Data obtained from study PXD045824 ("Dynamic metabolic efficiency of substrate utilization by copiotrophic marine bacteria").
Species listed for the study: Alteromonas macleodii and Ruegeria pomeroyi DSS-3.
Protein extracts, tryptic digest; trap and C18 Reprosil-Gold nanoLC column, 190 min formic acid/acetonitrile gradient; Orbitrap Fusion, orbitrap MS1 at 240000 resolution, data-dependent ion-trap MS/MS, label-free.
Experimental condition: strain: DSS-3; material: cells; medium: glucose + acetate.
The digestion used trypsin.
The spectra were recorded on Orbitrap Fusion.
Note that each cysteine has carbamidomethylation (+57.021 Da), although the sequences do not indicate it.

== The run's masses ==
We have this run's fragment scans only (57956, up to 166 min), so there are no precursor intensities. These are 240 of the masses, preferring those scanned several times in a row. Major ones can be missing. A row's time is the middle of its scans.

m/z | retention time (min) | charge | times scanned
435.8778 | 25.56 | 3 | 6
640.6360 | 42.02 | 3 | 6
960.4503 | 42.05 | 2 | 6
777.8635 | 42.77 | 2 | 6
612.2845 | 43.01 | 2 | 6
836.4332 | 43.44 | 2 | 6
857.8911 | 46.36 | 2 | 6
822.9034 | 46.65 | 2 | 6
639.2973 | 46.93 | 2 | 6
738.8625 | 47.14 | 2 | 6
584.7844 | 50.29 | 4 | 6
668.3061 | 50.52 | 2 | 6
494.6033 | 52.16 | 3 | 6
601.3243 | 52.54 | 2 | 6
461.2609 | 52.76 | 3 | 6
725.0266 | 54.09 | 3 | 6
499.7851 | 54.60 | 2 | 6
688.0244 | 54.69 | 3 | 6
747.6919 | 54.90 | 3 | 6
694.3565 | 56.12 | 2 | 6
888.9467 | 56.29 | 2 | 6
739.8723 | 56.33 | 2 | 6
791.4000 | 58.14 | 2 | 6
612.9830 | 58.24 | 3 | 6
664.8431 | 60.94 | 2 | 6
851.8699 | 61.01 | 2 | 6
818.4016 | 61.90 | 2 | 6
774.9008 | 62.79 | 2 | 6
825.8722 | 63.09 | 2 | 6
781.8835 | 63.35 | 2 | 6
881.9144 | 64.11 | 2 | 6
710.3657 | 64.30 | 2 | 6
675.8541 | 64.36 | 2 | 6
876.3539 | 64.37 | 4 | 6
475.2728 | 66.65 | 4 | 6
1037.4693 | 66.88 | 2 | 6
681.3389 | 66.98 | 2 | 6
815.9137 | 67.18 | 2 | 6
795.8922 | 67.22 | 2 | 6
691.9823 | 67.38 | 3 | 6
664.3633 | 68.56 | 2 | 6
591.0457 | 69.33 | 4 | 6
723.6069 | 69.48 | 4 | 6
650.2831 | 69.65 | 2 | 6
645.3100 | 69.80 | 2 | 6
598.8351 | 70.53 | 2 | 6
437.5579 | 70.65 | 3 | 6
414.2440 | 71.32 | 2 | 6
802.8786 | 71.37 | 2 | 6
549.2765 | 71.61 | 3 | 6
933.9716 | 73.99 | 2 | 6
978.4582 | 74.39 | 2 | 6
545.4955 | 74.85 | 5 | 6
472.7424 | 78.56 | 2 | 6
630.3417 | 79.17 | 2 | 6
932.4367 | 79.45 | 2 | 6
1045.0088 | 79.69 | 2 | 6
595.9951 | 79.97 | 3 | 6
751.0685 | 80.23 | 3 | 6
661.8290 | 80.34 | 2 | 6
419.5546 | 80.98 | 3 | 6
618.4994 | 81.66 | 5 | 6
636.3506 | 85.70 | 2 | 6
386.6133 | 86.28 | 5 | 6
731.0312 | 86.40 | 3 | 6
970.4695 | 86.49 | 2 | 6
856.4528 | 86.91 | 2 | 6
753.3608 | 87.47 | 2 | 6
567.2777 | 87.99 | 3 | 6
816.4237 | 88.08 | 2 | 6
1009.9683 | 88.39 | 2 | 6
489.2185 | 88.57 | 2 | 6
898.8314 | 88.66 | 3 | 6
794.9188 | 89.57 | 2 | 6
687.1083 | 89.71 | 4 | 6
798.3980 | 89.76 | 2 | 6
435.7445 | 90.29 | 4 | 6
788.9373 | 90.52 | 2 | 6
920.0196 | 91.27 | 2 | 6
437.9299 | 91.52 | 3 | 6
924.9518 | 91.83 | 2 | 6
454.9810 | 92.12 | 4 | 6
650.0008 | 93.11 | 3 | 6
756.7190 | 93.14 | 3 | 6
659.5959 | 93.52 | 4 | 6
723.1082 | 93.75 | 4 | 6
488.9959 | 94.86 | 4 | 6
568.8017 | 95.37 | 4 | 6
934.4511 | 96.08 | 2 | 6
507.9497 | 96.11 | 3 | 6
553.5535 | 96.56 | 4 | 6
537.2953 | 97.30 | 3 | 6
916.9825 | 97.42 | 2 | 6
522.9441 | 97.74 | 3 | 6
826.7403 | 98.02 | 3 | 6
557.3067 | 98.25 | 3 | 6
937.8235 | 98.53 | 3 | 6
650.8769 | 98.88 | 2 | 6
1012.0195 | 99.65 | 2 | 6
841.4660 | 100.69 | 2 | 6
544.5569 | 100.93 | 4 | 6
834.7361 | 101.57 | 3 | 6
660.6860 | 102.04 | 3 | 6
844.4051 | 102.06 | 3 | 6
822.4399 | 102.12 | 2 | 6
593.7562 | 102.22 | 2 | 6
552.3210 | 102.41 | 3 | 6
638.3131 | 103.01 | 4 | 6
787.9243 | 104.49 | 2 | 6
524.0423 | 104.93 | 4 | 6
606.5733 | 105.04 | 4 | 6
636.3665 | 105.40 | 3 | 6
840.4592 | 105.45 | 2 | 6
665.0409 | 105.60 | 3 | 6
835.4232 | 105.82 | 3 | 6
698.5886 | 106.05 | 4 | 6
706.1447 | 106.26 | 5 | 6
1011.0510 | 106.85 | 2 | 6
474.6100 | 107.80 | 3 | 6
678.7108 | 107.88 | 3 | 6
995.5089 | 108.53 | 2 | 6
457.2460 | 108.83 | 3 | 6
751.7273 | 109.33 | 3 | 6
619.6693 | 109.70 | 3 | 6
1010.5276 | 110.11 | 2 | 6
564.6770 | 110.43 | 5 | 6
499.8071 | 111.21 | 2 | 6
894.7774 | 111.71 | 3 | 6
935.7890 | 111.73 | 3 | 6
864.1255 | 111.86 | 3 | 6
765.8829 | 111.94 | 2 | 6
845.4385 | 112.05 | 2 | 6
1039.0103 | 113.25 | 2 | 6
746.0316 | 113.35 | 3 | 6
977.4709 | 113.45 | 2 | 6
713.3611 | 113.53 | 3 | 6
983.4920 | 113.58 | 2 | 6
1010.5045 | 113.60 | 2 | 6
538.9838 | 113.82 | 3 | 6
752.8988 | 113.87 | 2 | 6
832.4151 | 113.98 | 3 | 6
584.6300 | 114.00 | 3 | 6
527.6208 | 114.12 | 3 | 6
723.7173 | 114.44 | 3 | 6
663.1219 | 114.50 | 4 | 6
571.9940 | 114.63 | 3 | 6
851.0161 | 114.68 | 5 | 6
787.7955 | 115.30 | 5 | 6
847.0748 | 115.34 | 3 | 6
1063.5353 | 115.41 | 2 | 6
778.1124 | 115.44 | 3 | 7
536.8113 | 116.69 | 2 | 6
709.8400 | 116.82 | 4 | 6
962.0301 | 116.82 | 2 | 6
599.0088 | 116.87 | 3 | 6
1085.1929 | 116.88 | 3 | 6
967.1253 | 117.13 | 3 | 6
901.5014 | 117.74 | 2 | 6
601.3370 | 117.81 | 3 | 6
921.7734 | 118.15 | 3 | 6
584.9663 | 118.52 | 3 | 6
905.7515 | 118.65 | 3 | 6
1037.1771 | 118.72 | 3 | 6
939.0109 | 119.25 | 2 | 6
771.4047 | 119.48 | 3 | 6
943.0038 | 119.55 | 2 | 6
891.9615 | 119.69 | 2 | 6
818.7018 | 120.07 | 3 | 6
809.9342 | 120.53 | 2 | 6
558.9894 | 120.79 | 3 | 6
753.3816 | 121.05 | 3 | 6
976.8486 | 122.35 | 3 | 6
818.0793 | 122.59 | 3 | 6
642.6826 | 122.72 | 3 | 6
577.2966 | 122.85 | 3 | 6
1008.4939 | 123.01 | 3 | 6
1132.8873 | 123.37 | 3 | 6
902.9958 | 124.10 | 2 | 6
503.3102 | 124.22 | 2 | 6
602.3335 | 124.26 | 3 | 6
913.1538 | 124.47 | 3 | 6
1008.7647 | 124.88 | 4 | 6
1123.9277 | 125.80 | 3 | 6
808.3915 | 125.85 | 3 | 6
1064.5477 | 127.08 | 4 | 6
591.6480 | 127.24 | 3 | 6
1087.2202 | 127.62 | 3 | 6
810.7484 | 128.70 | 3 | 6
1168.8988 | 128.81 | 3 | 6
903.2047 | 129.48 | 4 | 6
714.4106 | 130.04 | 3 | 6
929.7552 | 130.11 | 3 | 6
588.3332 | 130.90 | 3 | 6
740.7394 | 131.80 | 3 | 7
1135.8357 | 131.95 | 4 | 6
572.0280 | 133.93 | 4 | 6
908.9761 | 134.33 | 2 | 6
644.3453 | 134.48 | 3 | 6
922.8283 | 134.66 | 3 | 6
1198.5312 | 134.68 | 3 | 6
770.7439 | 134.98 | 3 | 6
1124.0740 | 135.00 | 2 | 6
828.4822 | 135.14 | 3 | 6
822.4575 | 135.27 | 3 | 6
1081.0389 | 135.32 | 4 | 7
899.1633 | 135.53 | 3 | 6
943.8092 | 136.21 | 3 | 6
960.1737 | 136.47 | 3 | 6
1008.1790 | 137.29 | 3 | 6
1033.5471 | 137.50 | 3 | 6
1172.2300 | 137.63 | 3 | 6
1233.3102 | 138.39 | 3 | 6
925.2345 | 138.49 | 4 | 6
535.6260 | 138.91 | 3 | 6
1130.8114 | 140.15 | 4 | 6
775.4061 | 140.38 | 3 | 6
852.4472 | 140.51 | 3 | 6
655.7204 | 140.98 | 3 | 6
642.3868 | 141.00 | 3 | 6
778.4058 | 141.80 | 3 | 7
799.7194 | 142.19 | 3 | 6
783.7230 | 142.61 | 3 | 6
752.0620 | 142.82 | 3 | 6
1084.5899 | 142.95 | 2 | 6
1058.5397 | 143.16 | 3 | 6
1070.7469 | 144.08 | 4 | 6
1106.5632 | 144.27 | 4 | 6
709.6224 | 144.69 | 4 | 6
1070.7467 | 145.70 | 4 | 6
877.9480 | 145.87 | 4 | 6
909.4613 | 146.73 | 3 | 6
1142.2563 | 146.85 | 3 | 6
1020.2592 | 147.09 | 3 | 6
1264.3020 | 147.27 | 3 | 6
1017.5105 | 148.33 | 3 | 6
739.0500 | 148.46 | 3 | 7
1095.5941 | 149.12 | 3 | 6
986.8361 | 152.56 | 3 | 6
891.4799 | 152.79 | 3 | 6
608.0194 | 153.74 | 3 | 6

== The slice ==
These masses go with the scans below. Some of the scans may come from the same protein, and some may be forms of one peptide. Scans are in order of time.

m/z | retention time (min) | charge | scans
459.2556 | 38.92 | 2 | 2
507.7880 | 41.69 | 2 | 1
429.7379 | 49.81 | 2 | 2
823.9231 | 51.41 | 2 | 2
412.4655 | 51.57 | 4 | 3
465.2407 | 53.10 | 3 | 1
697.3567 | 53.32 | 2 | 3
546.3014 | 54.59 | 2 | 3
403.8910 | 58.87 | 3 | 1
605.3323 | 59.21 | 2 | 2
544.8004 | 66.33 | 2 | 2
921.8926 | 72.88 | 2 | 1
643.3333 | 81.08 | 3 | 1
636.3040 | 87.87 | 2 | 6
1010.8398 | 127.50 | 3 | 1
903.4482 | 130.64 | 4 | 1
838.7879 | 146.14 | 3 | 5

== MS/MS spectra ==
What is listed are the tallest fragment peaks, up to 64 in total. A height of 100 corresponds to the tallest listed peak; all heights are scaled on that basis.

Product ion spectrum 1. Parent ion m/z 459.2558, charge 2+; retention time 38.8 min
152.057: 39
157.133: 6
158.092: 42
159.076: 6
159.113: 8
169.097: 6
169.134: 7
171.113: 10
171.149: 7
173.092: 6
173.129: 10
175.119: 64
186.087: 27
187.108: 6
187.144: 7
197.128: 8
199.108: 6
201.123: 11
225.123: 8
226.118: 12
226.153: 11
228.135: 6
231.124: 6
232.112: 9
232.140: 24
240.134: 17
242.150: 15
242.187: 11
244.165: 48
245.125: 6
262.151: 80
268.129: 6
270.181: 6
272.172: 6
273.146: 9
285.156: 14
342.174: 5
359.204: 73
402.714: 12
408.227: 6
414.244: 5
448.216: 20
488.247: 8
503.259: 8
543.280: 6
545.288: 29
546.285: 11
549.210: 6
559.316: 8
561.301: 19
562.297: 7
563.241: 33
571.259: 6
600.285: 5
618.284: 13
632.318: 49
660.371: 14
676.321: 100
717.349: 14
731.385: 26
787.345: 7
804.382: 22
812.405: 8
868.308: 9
Ions assigned:
y1 175.119
y2 262.151
y4 448.216
y5 563.241
y6 676.321
y7^2 402.714
b2 242.187
y1-17 158.092
y2-17 245.125
Match: LKLDADSR (almost certain, 99%)
Protein: Transcriptional regulator, GntR family (SPO1375, Q5LTN8)

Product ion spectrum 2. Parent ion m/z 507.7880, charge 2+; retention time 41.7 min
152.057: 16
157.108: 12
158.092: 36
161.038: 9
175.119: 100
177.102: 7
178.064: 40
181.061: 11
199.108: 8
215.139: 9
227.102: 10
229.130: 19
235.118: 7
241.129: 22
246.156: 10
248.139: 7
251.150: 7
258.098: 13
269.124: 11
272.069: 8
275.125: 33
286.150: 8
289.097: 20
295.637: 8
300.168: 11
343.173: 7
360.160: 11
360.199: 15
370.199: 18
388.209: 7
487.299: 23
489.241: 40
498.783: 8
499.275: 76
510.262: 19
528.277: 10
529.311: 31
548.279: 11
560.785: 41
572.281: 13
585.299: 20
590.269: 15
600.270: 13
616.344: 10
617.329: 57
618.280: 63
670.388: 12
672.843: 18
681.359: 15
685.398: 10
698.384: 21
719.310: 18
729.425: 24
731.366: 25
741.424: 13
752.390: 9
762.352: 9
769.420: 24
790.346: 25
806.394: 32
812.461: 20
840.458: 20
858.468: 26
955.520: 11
Ions assigned:
y1 175.119
y2 246.156
y5 487.299
y6 616.344
y7 729.425
y8 858.468
b2 286.150
b4 528.277
b5 585.299
b6 698.384
b7 769.420
b8 840.458
y1-18 157.108
y1-17 158.092
y2-17 229.130
y3-17 300.168
b2-17 269.124
b4-18 510.262
b6-17 681.359
b7-17 752.390
a6 670.388
a7 741.424
a8 812.461
precursor-18^2 498.783
precursor-17^2 499.275
Match: RELEGLAAR (almost certain, 99%)
Protein: Transcriptional regulator, GntR family (SPO1375, Q5LTN8)

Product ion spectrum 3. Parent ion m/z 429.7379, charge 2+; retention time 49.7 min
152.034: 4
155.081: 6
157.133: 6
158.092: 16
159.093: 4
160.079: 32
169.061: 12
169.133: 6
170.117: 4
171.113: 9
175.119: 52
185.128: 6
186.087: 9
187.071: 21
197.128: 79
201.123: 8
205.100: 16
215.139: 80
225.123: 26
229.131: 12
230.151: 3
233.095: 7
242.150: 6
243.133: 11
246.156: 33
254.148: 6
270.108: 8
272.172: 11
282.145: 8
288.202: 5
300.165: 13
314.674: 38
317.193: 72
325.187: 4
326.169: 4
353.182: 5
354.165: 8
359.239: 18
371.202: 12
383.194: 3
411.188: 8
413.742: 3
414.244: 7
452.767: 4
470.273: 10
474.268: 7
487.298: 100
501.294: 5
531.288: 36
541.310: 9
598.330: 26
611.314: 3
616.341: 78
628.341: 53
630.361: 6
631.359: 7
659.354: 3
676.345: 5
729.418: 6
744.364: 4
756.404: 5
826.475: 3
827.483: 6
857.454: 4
Compared with scan 2, this peptide measures about 156.10 Da lighter. The peaks in common include scan 2's y1, y2, y5, y6 and y7.
Ions assigned:
y1 175.119
y2 246.156
y3 317.193
y5 487.298
y6 616.341
y7 729.418
b2 243.133
y1-17 158.092
y2-17 229.131
y3-17 300.165
y5-17 470.273
y6-18 598.330
b2-18 225.123
b3-18 354.165
b4-18 411.188
a2 215.139
int LA-28 157.133
int EG-18 169.061
int GL 171.113
int LA 185.128
int EG 187.071
int GLA 242.150
Match: ELEGLAAR (almost certain, 99%)
Protein: Transcriptional regulator, GntR family (SPO1375, Q5LTN8)

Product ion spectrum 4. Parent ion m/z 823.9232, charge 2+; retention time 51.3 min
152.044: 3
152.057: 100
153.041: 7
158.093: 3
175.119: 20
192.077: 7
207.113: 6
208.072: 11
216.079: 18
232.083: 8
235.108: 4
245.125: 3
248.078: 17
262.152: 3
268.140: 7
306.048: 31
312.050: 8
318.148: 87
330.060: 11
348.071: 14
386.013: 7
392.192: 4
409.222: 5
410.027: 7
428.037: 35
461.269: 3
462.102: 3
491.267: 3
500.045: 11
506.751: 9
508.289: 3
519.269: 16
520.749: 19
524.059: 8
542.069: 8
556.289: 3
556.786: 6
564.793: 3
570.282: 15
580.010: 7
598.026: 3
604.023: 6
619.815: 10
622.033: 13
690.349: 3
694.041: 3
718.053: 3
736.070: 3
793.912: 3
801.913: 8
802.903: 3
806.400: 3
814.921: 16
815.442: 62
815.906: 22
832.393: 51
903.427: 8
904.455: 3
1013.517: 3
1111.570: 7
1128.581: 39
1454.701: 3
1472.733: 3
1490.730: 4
Ions assigned:
y1 175.119
y2 262.152
y3 409.222
y4 508.289
y7 815.442
y10 1128.581
y10^2 564.793
b2 235.108
b4 519.269
b7 832.393
b8 903.427
b9^2 520.749
b10^2 570.282
b11^2 619.815
b13 1472.733
y1-17 158.093
y2-17 245.125
y3-17 392.192
y4-17 491.267
y9-18 1013.517
y10-17 1111.570
y10-17^2 556.289
b13-18 1454.701
a2 207.113
precursor-18^2 814.921
Match: YAQRPTDAHVVFSR (almost certain, 99%)
Protein: Ribosome hibernation promoting factor (hpf, Q5LWN3)

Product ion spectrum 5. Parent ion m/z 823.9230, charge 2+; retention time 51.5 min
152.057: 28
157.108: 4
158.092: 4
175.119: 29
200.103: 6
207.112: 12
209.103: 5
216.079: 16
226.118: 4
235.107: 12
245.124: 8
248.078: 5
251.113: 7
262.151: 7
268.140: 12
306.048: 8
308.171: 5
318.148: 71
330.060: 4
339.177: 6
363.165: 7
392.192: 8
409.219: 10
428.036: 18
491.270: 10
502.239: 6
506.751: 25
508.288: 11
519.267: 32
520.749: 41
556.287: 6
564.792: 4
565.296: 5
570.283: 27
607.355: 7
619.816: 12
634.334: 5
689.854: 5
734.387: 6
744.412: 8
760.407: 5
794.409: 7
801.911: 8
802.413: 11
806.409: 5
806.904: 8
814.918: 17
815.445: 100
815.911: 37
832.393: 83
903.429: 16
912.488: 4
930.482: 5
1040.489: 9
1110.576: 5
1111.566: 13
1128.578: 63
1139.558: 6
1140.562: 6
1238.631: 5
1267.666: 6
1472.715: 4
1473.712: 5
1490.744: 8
The same precursor as scan 4 and at about the same time. Shared peaks include scan 4's b13, y1, y2, y3, y4, y7, y10 and y10^2.
Ions assigned:
y1 175.119
y2 262.151
y3 409.219
y4 508.288
y5 607.355
y6 744.412
y7 815.445
y8 930.482
y10 1128.578
y10^2 564.792
b2 235.107
b3 363.165
b4 519.267
b7 832.393
b8 903.429
b9 1040.489
b9^2 520.749
b10 1139.558
b10^2 570.283
b11 1238.631
b11^2 619.816
b13 1472.715
y1-18 157.108
y1-17 158.092
y2-17 245.124
y3-17 392.192
y10-18 1110.576
y11-17^2 634.334
b4-17 502.239
a2 207.112
a4 491.270
a10 1111.566
precursor-18^2 814.918
int AQ 200.103
int AH 209.103
int AHV 308.171
y10^2 M+1 565.296
b10 M+1 1140.562
b13 M+1 1473.712
Match: YAQRPTDAHVVFSR (almost certain, 99%)
Protein: Ribosome hibernation promoting factor (hpf, Q5LWN3)

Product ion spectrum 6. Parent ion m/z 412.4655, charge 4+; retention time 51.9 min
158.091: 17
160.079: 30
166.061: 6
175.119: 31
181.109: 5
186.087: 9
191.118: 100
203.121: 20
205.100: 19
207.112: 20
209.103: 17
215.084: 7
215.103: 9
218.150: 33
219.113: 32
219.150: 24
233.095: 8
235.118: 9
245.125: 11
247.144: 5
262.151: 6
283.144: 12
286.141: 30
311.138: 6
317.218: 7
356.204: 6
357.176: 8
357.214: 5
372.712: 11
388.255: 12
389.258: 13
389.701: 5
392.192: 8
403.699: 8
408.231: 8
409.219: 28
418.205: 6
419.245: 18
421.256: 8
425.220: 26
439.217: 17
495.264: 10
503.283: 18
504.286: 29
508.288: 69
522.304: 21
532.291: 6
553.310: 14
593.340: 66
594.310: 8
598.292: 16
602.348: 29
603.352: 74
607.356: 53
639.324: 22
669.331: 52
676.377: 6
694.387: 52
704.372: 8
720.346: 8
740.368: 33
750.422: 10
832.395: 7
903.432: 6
The same neutral mass as scan 4, at another charge. Shared peaks include that scan's b7, b8, y1, y2, y3 and y4.
Ions assigned:
y1 175.119
y2 262.151
y3 409.219
y4 508.288
y5 607.356
y6^2 372.712
y7^2 408.231
y13^3 495.264
b7 832.395
b8 903.432
y1-17 158.091
y2-17 245.125
y3-17 392.192
a2 207.112
int AQR 356.204
Match: YAQRPTDAHVVFSR (almost certain, 99%)
Protein: Ribosome hibernation promoting factor (hpf, Q5LWN3)
Further peaks fit a co-eluting peptide: MTATFVR (2+, m/z 413.22): b2 233.095, y3 421.256, y4 522.304, y5 593.340, y6 694.387

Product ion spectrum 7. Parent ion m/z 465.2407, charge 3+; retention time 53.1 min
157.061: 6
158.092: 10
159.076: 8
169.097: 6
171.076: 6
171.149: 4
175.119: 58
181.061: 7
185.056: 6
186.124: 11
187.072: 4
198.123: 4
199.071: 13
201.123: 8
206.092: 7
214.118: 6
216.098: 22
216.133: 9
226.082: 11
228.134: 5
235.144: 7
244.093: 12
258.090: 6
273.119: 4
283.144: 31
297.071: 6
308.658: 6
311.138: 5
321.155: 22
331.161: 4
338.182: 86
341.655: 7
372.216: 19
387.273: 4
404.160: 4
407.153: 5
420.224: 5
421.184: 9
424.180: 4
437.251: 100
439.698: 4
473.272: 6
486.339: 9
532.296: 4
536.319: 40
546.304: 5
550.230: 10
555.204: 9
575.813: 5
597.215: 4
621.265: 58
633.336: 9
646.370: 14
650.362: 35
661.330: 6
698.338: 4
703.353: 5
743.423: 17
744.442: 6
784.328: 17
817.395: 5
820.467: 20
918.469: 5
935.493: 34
Ions assigned:
y1 175.119
y2 338.182
y3 437.251
y4 536.319
y5 650.362
y7 820.467
y8 935.493
y9^2 532.296
y10^2 575.813
b2 244.093
y1-17 158.092
y2-17 321.155
y3-17 420.224
y5-17 633.336
y8-17 918.469
b2-18 226.082
b8-17^2 421.184
a2 216.098
int NV-28 186.124
int SK-18 198.123
int NV 214.118
int SK 216.133
int LN 228.134
int SKD 331.161
Match: NESKDGLNVVYR (almost certain, 99%)
Protein: Ribosome hibernation promoting factor (hpf, Q5LWN3)

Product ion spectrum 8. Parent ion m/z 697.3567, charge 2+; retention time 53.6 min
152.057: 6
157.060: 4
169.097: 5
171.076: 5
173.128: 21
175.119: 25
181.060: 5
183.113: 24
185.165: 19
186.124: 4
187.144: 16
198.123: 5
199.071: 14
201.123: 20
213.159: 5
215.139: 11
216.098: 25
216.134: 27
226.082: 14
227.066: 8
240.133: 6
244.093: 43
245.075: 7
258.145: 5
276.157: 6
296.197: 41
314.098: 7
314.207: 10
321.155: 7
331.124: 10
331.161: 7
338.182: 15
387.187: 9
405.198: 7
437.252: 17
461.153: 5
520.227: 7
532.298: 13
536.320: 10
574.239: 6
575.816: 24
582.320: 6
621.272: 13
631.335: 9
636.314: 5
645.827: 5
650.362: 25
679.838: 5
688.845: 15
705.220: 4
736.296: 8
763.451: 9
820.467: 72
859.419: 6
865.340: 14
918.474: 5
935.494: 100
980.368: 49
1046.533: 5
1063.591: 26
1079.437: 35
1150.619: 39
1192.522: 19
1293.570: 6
Same neutral mass as scan 7, in a different charge state and at about the same time. Shared peaks include that scan's y2, y3, y4, y5, y7, y8, y9^2 and y10^2.
Ions assigned:
y1 175.119
y2 338.182
y3 437.252
y4 536.320
y5 650.362
y6 763.451
y7 820.467
y8 935.494
y9 1063.591
y9^2 532.298
y10 1150.619
y10^2 575.816
b2 244.093
b3 331.124
y2-17 321.155
y8-17 918.474
y11-18^2 631.335
b2-18 226.082
b2-17 227.066
b3-17 314.098
a2 216.098
precursor-17^2 688.845
int SK-18 198.123
int SK 216.134
int SKD 331.161
Match: NESKDGLNVVYR (almost certain, 99%)
Protein: Ribosome hibernation promoting factor (hpf, Q5LWN3)
Further peaks fit a co-eluting peptide: VTLVDEDTDEEK (2+, m/z 696.82): b2 201.123, y2 276.157, b3 314.207, y3 405.198, y4 520.227, y5 621.272, y6 736.296, y7 865.340, y8 980.368, y9 1079.437, y10 1192.522, y11 1293.570

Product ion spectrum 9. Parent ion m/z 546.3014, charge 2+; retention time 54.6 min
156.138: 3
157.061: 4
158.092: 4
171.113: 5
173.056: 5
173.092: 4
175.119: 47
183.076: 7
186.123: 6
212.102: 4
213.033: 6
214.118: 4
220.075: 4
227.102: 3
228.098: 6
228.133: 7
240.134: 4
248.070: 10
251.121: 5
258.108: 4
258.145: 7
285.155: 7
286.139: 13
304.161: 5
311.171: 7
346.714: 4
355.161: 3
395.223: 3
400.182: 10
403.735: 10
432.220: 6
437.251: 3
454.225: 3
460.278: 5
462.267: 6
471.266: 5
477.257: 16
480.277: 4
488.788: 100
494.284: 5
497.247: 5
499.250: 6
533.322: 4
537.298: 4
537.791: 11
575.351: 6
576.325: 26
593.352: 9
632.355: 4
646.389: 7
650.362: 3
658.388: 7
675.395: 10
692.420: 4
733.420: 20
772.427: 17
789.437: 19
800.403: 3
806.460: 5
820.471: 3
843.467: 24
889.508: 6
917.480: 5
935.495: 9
Ions assigned:
y1 175.119
y3 494.284
y4 593.352
y5 692.420
y5^2 346.714
y6 806.460
y6^2 403.735
y7^2 460.278
y8^2 488.788
b2 173.056
b3 286.139
b4 400.182
b5 499.250
b8 917.480
y1-17 158.092
y3-17 477.257
y4-17 576.325
y5-17 675.395
y6-17 789.437
y6-17^2 395.223
y8-17^2 480.277
a3 258.145
precursor-18^2 537.298
precursor-17^2 537.791
int GL 171.113
int NV-28 186.123
int NV 214.118
int LN 228.133
int GLN 285.155
Match: DGLNVVYRR (almost certain, 99%)
Protein: Ribosome hibernation promoting factor (hpf, Q5LWN3)

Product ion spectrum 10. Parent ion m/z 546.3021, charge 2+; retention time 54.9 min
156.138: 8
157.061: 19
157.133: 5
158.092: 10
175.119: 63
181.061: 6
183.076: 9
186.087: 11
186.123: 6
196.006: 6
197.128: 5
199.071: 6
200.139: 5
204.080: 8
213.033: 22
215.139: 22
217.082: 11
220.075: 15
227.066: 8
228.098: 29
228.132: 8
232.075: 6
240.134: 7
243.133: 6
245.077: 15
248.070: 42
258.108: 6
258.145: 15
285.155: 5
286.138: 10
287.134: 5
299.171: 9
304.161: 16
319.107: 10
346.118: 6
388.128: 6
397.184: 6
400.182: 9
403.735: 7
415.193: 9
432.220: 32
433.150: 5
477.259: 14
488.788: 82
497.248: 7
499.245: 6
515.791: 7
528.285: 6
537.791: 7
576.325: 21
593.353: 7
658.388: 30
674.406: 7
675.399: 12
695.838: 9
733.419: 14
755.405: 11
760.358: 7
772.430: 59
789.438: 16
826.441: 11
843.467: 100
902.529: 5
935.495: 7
The same precursor as scan 9 and at about the same time. Shared peaks include that scan's b3, b4, y1, y4, y6^2 and y8^2.
Ions assigned:
y1 175.119
y4 593.353
y6^2 403.735
y8^2 488.788
b3 286.138
b4 400.182
y1-17 158.092
y3-17 477.259
y4-17 576.325
y5-17 675.399
y6-17 789.438
a3 258.145
precursor-17^2 537.791
int GLN 285.155
Match: DGLNVVYRR (almost certain, 99%)
Protein: Ribosome hibernation promoting factor (hpf, Q5LWN3)

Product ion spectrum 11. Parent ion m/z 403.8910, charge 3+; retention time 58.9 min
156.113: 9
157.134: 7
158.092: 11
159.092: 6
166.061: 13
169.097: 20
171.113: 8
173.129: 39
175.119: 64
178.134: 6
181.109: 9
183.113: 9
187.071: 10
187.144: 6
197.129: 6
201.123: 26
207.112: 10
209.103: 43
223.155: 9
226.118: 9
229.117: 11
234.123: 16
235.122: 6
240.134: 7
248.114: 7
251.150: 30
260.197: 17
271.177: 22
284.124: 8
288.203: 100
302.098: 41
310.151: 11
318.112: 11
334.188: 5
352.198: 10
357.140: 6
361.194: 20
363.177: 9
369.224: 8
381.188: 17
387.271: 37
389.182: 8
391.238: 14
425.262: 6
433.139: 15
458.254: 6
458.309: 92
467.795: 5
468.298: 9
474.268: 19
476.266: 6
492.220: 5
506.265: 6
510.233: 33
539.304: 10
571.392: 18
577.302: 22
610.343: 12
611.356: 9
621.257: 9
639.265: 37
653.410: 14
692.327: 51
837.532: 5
Ions assigned:
y1 175.119
y2 288.203
y3 387.271
y4 458.309
y5 571.392
b2 209.103
b3 310.151
b4 381.188
b5 510.233
y1-17 158.092
y2-17 271.177
b4-18 363.177
b5-18 492.220
b6-18 621.257
a2 181.109
int AV 171.113
Match: HATAEEIAVLR (almost certain, 99%)
Protein: Transcriptional regulator, GntR family (SPO1375, Q5LTN8)
Further peaks fit a co-eluting peptide: IDADMLK (2+, m/z 403.21): b2 229.117, y2 260.197, y3 391.238, y4 506.265, y5 577.302, y6 692.327

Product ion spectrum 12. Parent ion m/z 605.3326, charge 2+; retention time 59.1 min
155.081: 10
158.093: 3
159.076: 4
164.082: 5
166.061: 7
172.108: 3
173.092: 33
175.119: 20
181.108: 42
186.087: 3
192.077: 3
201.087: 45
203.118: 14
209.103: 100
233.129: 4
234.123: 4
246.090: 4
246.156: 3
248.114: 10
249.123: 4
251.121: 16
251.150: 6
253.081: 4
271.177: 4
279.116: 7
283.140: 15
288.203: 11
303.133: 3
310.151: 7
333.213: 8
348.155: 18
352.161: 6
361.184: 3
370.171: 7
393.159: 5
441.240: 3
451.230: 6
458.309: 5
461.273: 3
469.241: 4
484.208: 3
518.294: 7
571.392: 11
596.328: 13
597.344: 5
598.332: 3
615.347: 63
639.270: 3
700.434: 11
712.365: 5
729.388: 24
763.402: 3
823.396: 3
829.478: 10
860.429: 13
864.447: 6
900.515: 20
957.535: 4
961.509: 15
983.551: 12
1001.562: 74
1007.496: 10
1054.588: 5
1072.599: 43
The same neutral mass as scan 11, in a different charge state and at about the same time. The peaks in common include that scan's b2, b3, y1, y2, y4 and y5.
Ions assigned:
y1 175.119
y2 288.203
y4 458.309
y5 571.392
y6 700.434
y7 829.478
y8 900.515
y9 1001.562
y10 1072.599
b2 209.103
b3 310.151
b6 639.270
b8 823.396
y1-17 158.093
y2-17 271.177
y9-18 983.551
y10-18 1054.588
a2 181.108
precursor-18^2 596.328
int AT-18 155.081
int AT 173.092
Match: HATAEEIAVLR (almost certain, 99%)
Protein: Transcriptional regulator, GntR family (SPO1375, Q5LTN8)
Further peaks fit a co-eluting peptide: AEFMNPGQSVK (2+, m/z 604.29): b2 201.087, y3 333.213, b3 348.155, y4 461.273, y5 518.294, y6 615.347, y7 729.388, y8 860.429, y9 1007.496

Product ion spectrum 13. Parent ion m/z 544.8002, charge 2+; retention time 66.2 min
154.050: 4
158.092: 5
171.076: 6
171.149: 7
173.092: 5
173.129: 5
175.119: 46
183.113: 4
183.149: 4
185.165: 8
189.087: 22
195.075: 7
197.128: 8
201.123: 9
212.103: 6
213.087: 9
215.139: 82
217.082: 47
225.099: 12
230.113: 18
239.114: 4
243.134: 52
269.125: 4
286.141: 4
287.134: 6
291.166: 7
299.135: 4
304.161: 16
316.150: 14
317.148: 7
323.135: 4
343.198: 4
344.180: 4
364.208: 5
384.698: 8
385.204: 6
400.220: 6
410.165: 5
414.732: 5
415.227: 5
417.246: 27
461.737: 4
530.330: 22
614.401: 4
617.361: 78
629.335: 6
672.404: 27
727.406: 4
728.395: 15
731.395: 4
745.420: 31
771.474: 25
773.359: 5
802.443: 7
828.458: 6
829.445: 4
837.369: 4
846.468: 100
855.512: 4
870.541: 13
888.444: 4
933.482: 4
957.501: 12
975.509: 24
Ions assigned:
y1 175.119
y2 304.161
y3 417.246
y4 530.330
y5 617.361
y6 745.420
y7 846.468
y8 975.509
b2 243.134
b3 344.180
y1-17 158.092
y2-17 287.134
y3-17 400.220
y6-18 727.406
y6-17 728.395
y6-18^2 364.208
y7-18 828.458
y7-17 829.445
y7-18^2 414.732
y7-17^2 415.227
y8-18 957.501
a2 215.139
int SL-28 173.129
int SL-18 183.113
int SL 201.123
int TQ-18 212.103
int TQ 230.113
int TQS-18 299.135
int TQS 317.148
Match: LETQSLLER (almost certain, 99%)
Protein: Transcriptional regulator, GntR family (SPO1375, Q5LTN8)
Further peaks fit a co-eluting peptide: SEVVEGVIVR (2+, m/z 543.81): b2 217.082, b3 316.150, y6 672.404, y7 771.474, y8 870.541

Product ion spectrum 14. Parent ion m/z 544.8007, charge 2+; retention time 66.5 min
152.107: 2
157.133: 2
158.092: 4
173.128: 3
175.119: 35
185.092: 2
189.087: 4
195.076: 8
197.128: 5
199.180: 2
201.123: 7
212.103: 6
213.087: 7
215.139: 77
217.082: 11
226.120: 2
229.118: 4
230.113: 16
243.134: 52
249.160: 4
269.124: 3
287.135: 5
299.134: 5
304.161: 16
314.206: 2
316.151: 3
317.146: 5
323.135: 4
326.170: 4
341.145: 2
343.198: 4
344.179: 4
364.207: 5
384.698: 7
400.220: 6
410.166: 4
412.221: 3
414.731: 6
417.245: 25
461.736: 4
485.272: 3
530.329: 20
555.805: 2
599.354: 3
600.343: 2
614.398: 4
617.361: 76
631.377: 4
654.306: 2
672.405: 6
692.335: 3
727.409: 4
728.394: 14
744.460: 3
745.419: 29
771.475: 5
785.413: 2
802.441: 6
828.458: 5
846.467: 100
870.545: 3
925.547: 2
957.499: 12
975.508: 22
Same precursor as scan 13 and at about the same time. Shared peaks include that scan's y1, y2, y3, y4, y5, y6, y7 and y8.
Ions assigned:
y1 175.119
y2 304.161
y3 417.245
y4 530.329
y5 617.361
y6 745.419
y7 846.467
y8 975.508
b2 243.134
b3 344.179
y1-17 158.092
y2-17 287.135
y3-17 400.220
y5-18 599.354
y6-18 727.409
y6-17 728.394
y6-18^2 364.207
y7-18 828.458
y7-18^2 414.731
y8-18 957.499
b3-18 326.170
a2 215.139
int SL-28 173.128
int SL 201.123
int TQ-18 212.103
int TQ 230.113
int TQS-18 299.134
int SLL 314.206
int TQS 317.146
Match: LETQSLLER (almost certain, 99%)
Protein: Transcriptional regulator, GntR family (SPO1375, Q5LTN8)
Further peaks fit a co-eluting peptide: SEVVEGVIVR (2+, m/z 543.81): b2 217.082, b3 316.151, y6 672.405, y7 771.475, y8 870.545

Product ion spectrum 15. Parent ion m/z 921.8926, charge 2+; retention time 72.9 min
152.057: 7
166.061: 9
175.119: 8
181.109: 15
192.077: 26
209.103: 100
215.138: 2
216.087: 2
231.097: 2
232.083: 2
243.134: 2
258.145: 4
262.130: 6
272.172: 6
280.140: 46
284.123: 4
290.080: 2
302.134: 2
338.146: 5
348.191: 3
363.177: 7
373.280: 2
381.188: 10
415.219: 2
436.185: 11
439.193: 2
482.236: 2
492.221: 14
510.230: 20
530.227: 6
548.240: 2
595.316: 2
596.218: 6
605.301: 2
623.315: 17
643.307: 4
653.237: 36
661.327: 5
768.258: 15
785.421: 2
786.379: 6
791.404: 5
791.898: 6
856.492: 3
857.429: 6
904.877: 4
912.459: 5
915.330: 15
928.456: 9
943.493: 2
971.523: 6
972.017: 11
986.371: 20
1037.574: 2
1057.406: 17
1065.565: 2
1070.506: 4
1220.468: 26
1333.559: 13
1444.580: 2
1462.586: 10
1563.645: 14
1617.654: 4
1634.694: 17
Ions assigned:
y3 436.185
y4 596.218
y5 653.237
y6 768.258
y7 915.330
y8 986.371
y9 1057.406
y10 1220.468
y11 1333.559
y12 1462.586
y13 1563.645
y14 1634.694
b2 209.103
b3 280.140
b4 381.188
b5 510.230
b6 623.315
b7 786.379
b9 928.456
y2-18 258.145
y12-18 1444.580
y14-17 1617.654
b3-18 262.130
b4-18 363.177
b5-18 492.221
b6-18 605.301
a2 181.109
a5 482.236
a6 595.316
int EI-28 215.138
int TE 231.097
int EI 243.134
int ATE-18 284.123
int CE 290.080
int ATE 302.134
int IYA 348.191
int ATEI 415.219
int HATE 439.193
Match: AHATEIYAAFDGCCEK (almost certain, 99%)
Protein: Ribosome hibernation promoting factor (hpf, Q5LWN3)

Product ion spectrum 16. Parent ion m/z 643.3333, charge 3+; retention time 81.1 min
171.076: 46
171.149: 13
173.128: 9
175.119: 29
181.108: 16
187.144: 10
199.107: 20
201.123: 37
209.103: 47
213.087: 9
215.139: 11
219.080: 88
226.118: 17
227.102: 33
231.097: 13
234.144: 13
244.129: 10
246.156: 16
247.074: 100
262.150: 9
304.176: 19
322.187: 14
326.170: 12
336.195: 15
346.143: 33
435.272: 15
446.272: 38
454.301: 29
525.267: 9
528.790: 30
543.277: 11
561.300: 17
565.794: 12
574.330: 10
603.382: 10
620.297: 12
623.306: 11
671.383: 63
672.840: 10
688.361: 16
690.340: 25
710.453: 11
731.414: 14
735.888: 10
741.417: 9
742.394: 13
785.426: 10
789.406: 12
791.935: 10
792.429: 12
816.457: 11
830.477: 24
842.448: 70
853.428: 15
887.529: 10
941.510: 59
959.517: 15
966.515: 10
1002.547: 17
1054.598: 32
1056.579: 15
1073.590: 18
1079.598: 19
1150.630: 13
Ions assigned:
y1 175.119
y2 262.150
y4 446.272
y5 574.330
y6 671.383
y6^2 336.195
y7 785.426
y8 842.448
y9 941.510
y10 1054.598
y14^2 742.394
y15^2 791.935
b2 247.074
b3 346.143
a2 219.080
int LS-28 173.128
int LS 201.123
int PQ 226.118
int DK 244.129
Match: DMVVADDKLVGNPQALSR (almost certain, 99%)
Protein: Transcriptional regulator, GntR family (SPO1375, Q5LTN8)

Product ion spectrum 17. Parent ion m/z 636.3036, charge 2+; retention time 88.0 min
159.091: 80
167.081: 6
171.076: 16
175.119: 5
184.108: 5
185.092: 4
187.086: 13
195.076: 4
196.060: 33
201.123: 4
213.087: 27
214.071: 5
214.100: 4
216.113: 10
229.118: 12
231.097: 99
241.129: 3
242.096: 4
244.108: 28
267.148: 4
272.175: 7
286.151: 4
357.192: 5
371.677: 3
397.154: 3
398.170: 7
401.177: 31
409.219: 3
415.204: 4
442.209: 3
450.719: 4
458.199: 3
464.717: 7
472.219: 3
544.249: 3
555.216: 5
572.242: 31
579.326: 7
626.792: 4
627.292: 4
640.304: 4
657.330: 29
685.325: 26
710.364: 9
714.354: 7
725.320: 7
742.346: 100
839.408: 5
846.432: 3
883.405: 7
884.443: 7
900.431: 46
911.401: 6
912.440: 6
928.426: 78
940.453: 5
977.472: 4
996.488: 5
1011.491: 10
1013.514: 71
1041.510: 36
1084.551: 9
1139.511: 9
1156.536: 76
Ions assigned:
y2 231.097
b2 286.151
b3 401.177
b4 458.199
b5 572.242
b6 685.325
b7 742.346
b7^2 371.677
b8 928.426
b8^2 464.717
b9 1041.510
b10 1156.536
y2-18 213.087
b5-17 555.216
b7-17 725.320
b8-17 911.401
b10-17 1139.511
a5 544.249
a6 657.330
a7 714.354
a8 900.431
a9 1013.514
precursor-18^2 627.292
int ID-28 201.123
int GW-28 216.113
int ID 229.118
int GW 244.108
int IGW 357.192
int GWID 472.219
immonium W 159.091
Match: REDGNIGWIDP (almost certain, 99%)
Protein: Ribosome hibernation promoting factor (hpf, Q5LWN3)

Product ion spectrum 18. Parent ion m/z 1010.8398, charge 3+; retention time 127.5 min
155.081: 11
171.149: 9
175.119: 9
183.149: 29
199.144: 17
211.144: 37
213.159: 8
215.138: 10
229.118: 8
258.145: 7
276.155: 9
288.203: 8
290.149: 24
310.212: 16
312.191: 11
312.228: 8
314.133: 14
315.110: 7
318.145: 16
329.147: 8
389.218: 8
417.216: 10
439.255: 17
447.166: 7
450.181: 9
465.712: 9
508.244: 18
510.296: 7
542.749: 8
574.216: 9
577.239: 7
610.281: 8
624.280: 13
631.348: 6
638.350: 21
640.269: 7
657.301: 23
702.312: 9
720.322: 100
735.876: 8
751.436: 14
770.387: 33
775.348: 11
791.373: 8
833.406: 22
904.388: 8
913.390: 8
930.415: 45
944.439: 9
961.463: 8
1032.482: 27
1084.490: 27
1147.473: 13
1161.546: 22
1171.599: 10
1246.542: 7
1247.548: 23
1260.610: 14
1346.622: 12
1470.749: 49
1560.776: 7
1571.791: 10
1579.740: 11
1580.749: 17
Ions assigned: -
Match: none found

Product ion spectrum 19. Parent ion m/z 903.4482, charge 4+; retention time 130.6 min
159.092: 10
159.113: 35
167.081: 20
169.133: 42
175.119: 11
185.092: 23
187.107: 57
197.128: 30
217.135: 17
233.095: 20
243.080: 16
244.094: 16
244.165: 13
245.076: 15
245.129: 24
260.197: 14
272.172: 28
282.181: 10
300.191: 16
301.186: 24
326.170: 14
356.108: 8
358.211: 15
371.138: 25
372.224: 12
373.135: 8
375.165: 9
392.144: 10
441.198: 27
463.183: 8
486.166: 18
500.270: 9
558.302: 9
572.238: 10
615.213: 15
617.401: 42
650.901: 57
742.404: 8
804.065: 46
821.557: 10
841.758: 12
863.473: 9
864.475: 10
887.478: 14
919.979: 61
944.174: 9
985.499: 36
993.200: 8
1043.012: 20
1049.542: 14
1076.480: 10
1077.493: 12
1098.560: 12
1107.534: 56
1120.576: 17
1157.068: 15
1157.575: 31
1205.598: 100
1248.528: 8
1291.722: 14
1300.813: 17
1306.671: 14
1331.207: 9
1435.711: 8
Ions assigned: -
Match: no peptide assigned

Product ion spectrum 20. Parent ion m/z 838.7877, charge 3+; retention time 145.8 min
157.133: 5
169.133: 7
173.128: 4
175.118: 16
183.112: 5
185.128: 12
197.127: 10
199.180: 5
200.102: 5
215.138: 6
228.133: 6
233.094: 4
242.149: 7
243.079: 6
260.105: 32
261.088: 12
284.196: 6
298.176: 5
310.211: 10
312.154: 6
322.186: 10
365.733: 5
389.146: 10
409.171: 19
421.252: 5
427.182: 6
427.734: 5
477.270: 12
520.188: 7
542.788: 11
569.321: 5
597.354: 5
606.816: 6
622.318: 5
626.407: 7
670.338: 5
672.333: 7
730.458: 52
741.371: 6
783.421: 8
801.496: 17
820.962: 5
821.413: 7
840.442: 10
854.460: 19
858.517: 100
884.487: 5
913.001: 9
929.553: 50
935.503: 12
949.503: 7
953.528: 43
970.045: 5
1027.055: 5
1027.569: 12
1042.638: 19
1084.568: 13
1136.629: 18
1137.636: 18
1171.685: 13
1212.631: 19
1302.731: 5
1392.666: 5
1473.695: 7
Ions assigned:
y1 175.118
y2 322.186
y3 421.252
y6 730.458
y6^2 365.733
y7 801.496
y8 858.517
y9 929.553
y10 1042.638
y11 1171.685
y12 1302.731
b3 298.176
b6 597.354
b8 783.421
b9 854.460
b10 953.528
b11 1084.568
b12 1212.631
int LA-28 157.133
int PV-28 169.133
int LA 185.128
int PV 197.127
int AGA 200.102
int ME-28 233.094
int LAG 242.149
int ME-18 243.079
int MQ 260.105
int ME 261.088
int PVL 310.211
int QME 389.146
int MQME 520.188
Match: IPSLSVGEAVMQMELAGAPVLVFR (almost certain, 98%)
Protein: Ribosome hibernation promoting factor (hpf, Q5LWN3)

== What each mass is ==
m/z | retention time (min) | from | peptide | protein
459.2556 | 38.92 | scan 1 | LKLDADSR | Transcriptional regulator, GntR family (Q5LTN8)
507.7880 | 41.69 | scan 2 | RELEGLAAR | Transcriptional regulator, GntR family (Q5LTN8)
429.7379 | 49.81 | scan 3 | ELEGLAAR | Transcriptional regulator, GntR family (Q5LTN8)
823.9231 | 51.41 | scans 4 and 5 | YAQRPTDAHVVFSR | hpf
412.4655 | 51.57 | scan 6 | YAQRPTDAHVVFSR | hpf
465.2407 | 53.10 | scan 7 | NESKDGLNVVYR | hpf
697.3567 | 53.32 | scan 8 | NESKDGLNVVYR | hpf
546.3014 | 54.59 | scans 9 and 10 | DGLNVVYRR | hpf
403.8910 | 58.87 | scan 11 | HATAEEIAVLR | Transcriptional regulator, GntR family (Q5LTN8)
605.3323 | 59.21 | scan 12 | HATAEEIAVLR | Transcriptional regulator, GntR family (Q5LTN8)
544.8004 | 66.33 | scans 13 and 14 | LETQSLLER | Transcriptional regulator, GntR family (Q5LTN8)
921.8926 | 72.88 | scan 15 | AHATEIYAAFDGCCEK | hpf
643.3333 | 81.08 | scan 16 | DMVVADDKLVGNPQALSR | Transcriptional regulator, GntR family (Q5LTN8)
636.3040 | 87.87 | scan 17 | REDGNIGWIDP | hpf
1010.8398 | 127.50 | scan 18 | unknown | -
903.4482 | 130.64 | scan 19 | unknown | -
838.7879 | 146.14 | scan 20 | IPSLSVGEAVMQMELAGAPVLVFR | hpf

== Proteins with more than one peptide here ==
- Scans 1, 2, 3, 11, 12, 13, 14 and 16: 6 peptides of Transcriptional regulator, GntR family (SPO1375, Q5LTN8). These scans cover residues 53-61, 84-92, 97-125 and 206-213 of its 216 residues.
- Scans 4, 5, 6, 7, 8, 9, 10, 15, 17 and 20: 6 peptides of Ribosome hibernation promoting factor (hpf, Q5LWN3). These scans cover residues 31-44, 67-82 and 141-187 of its 187 residues.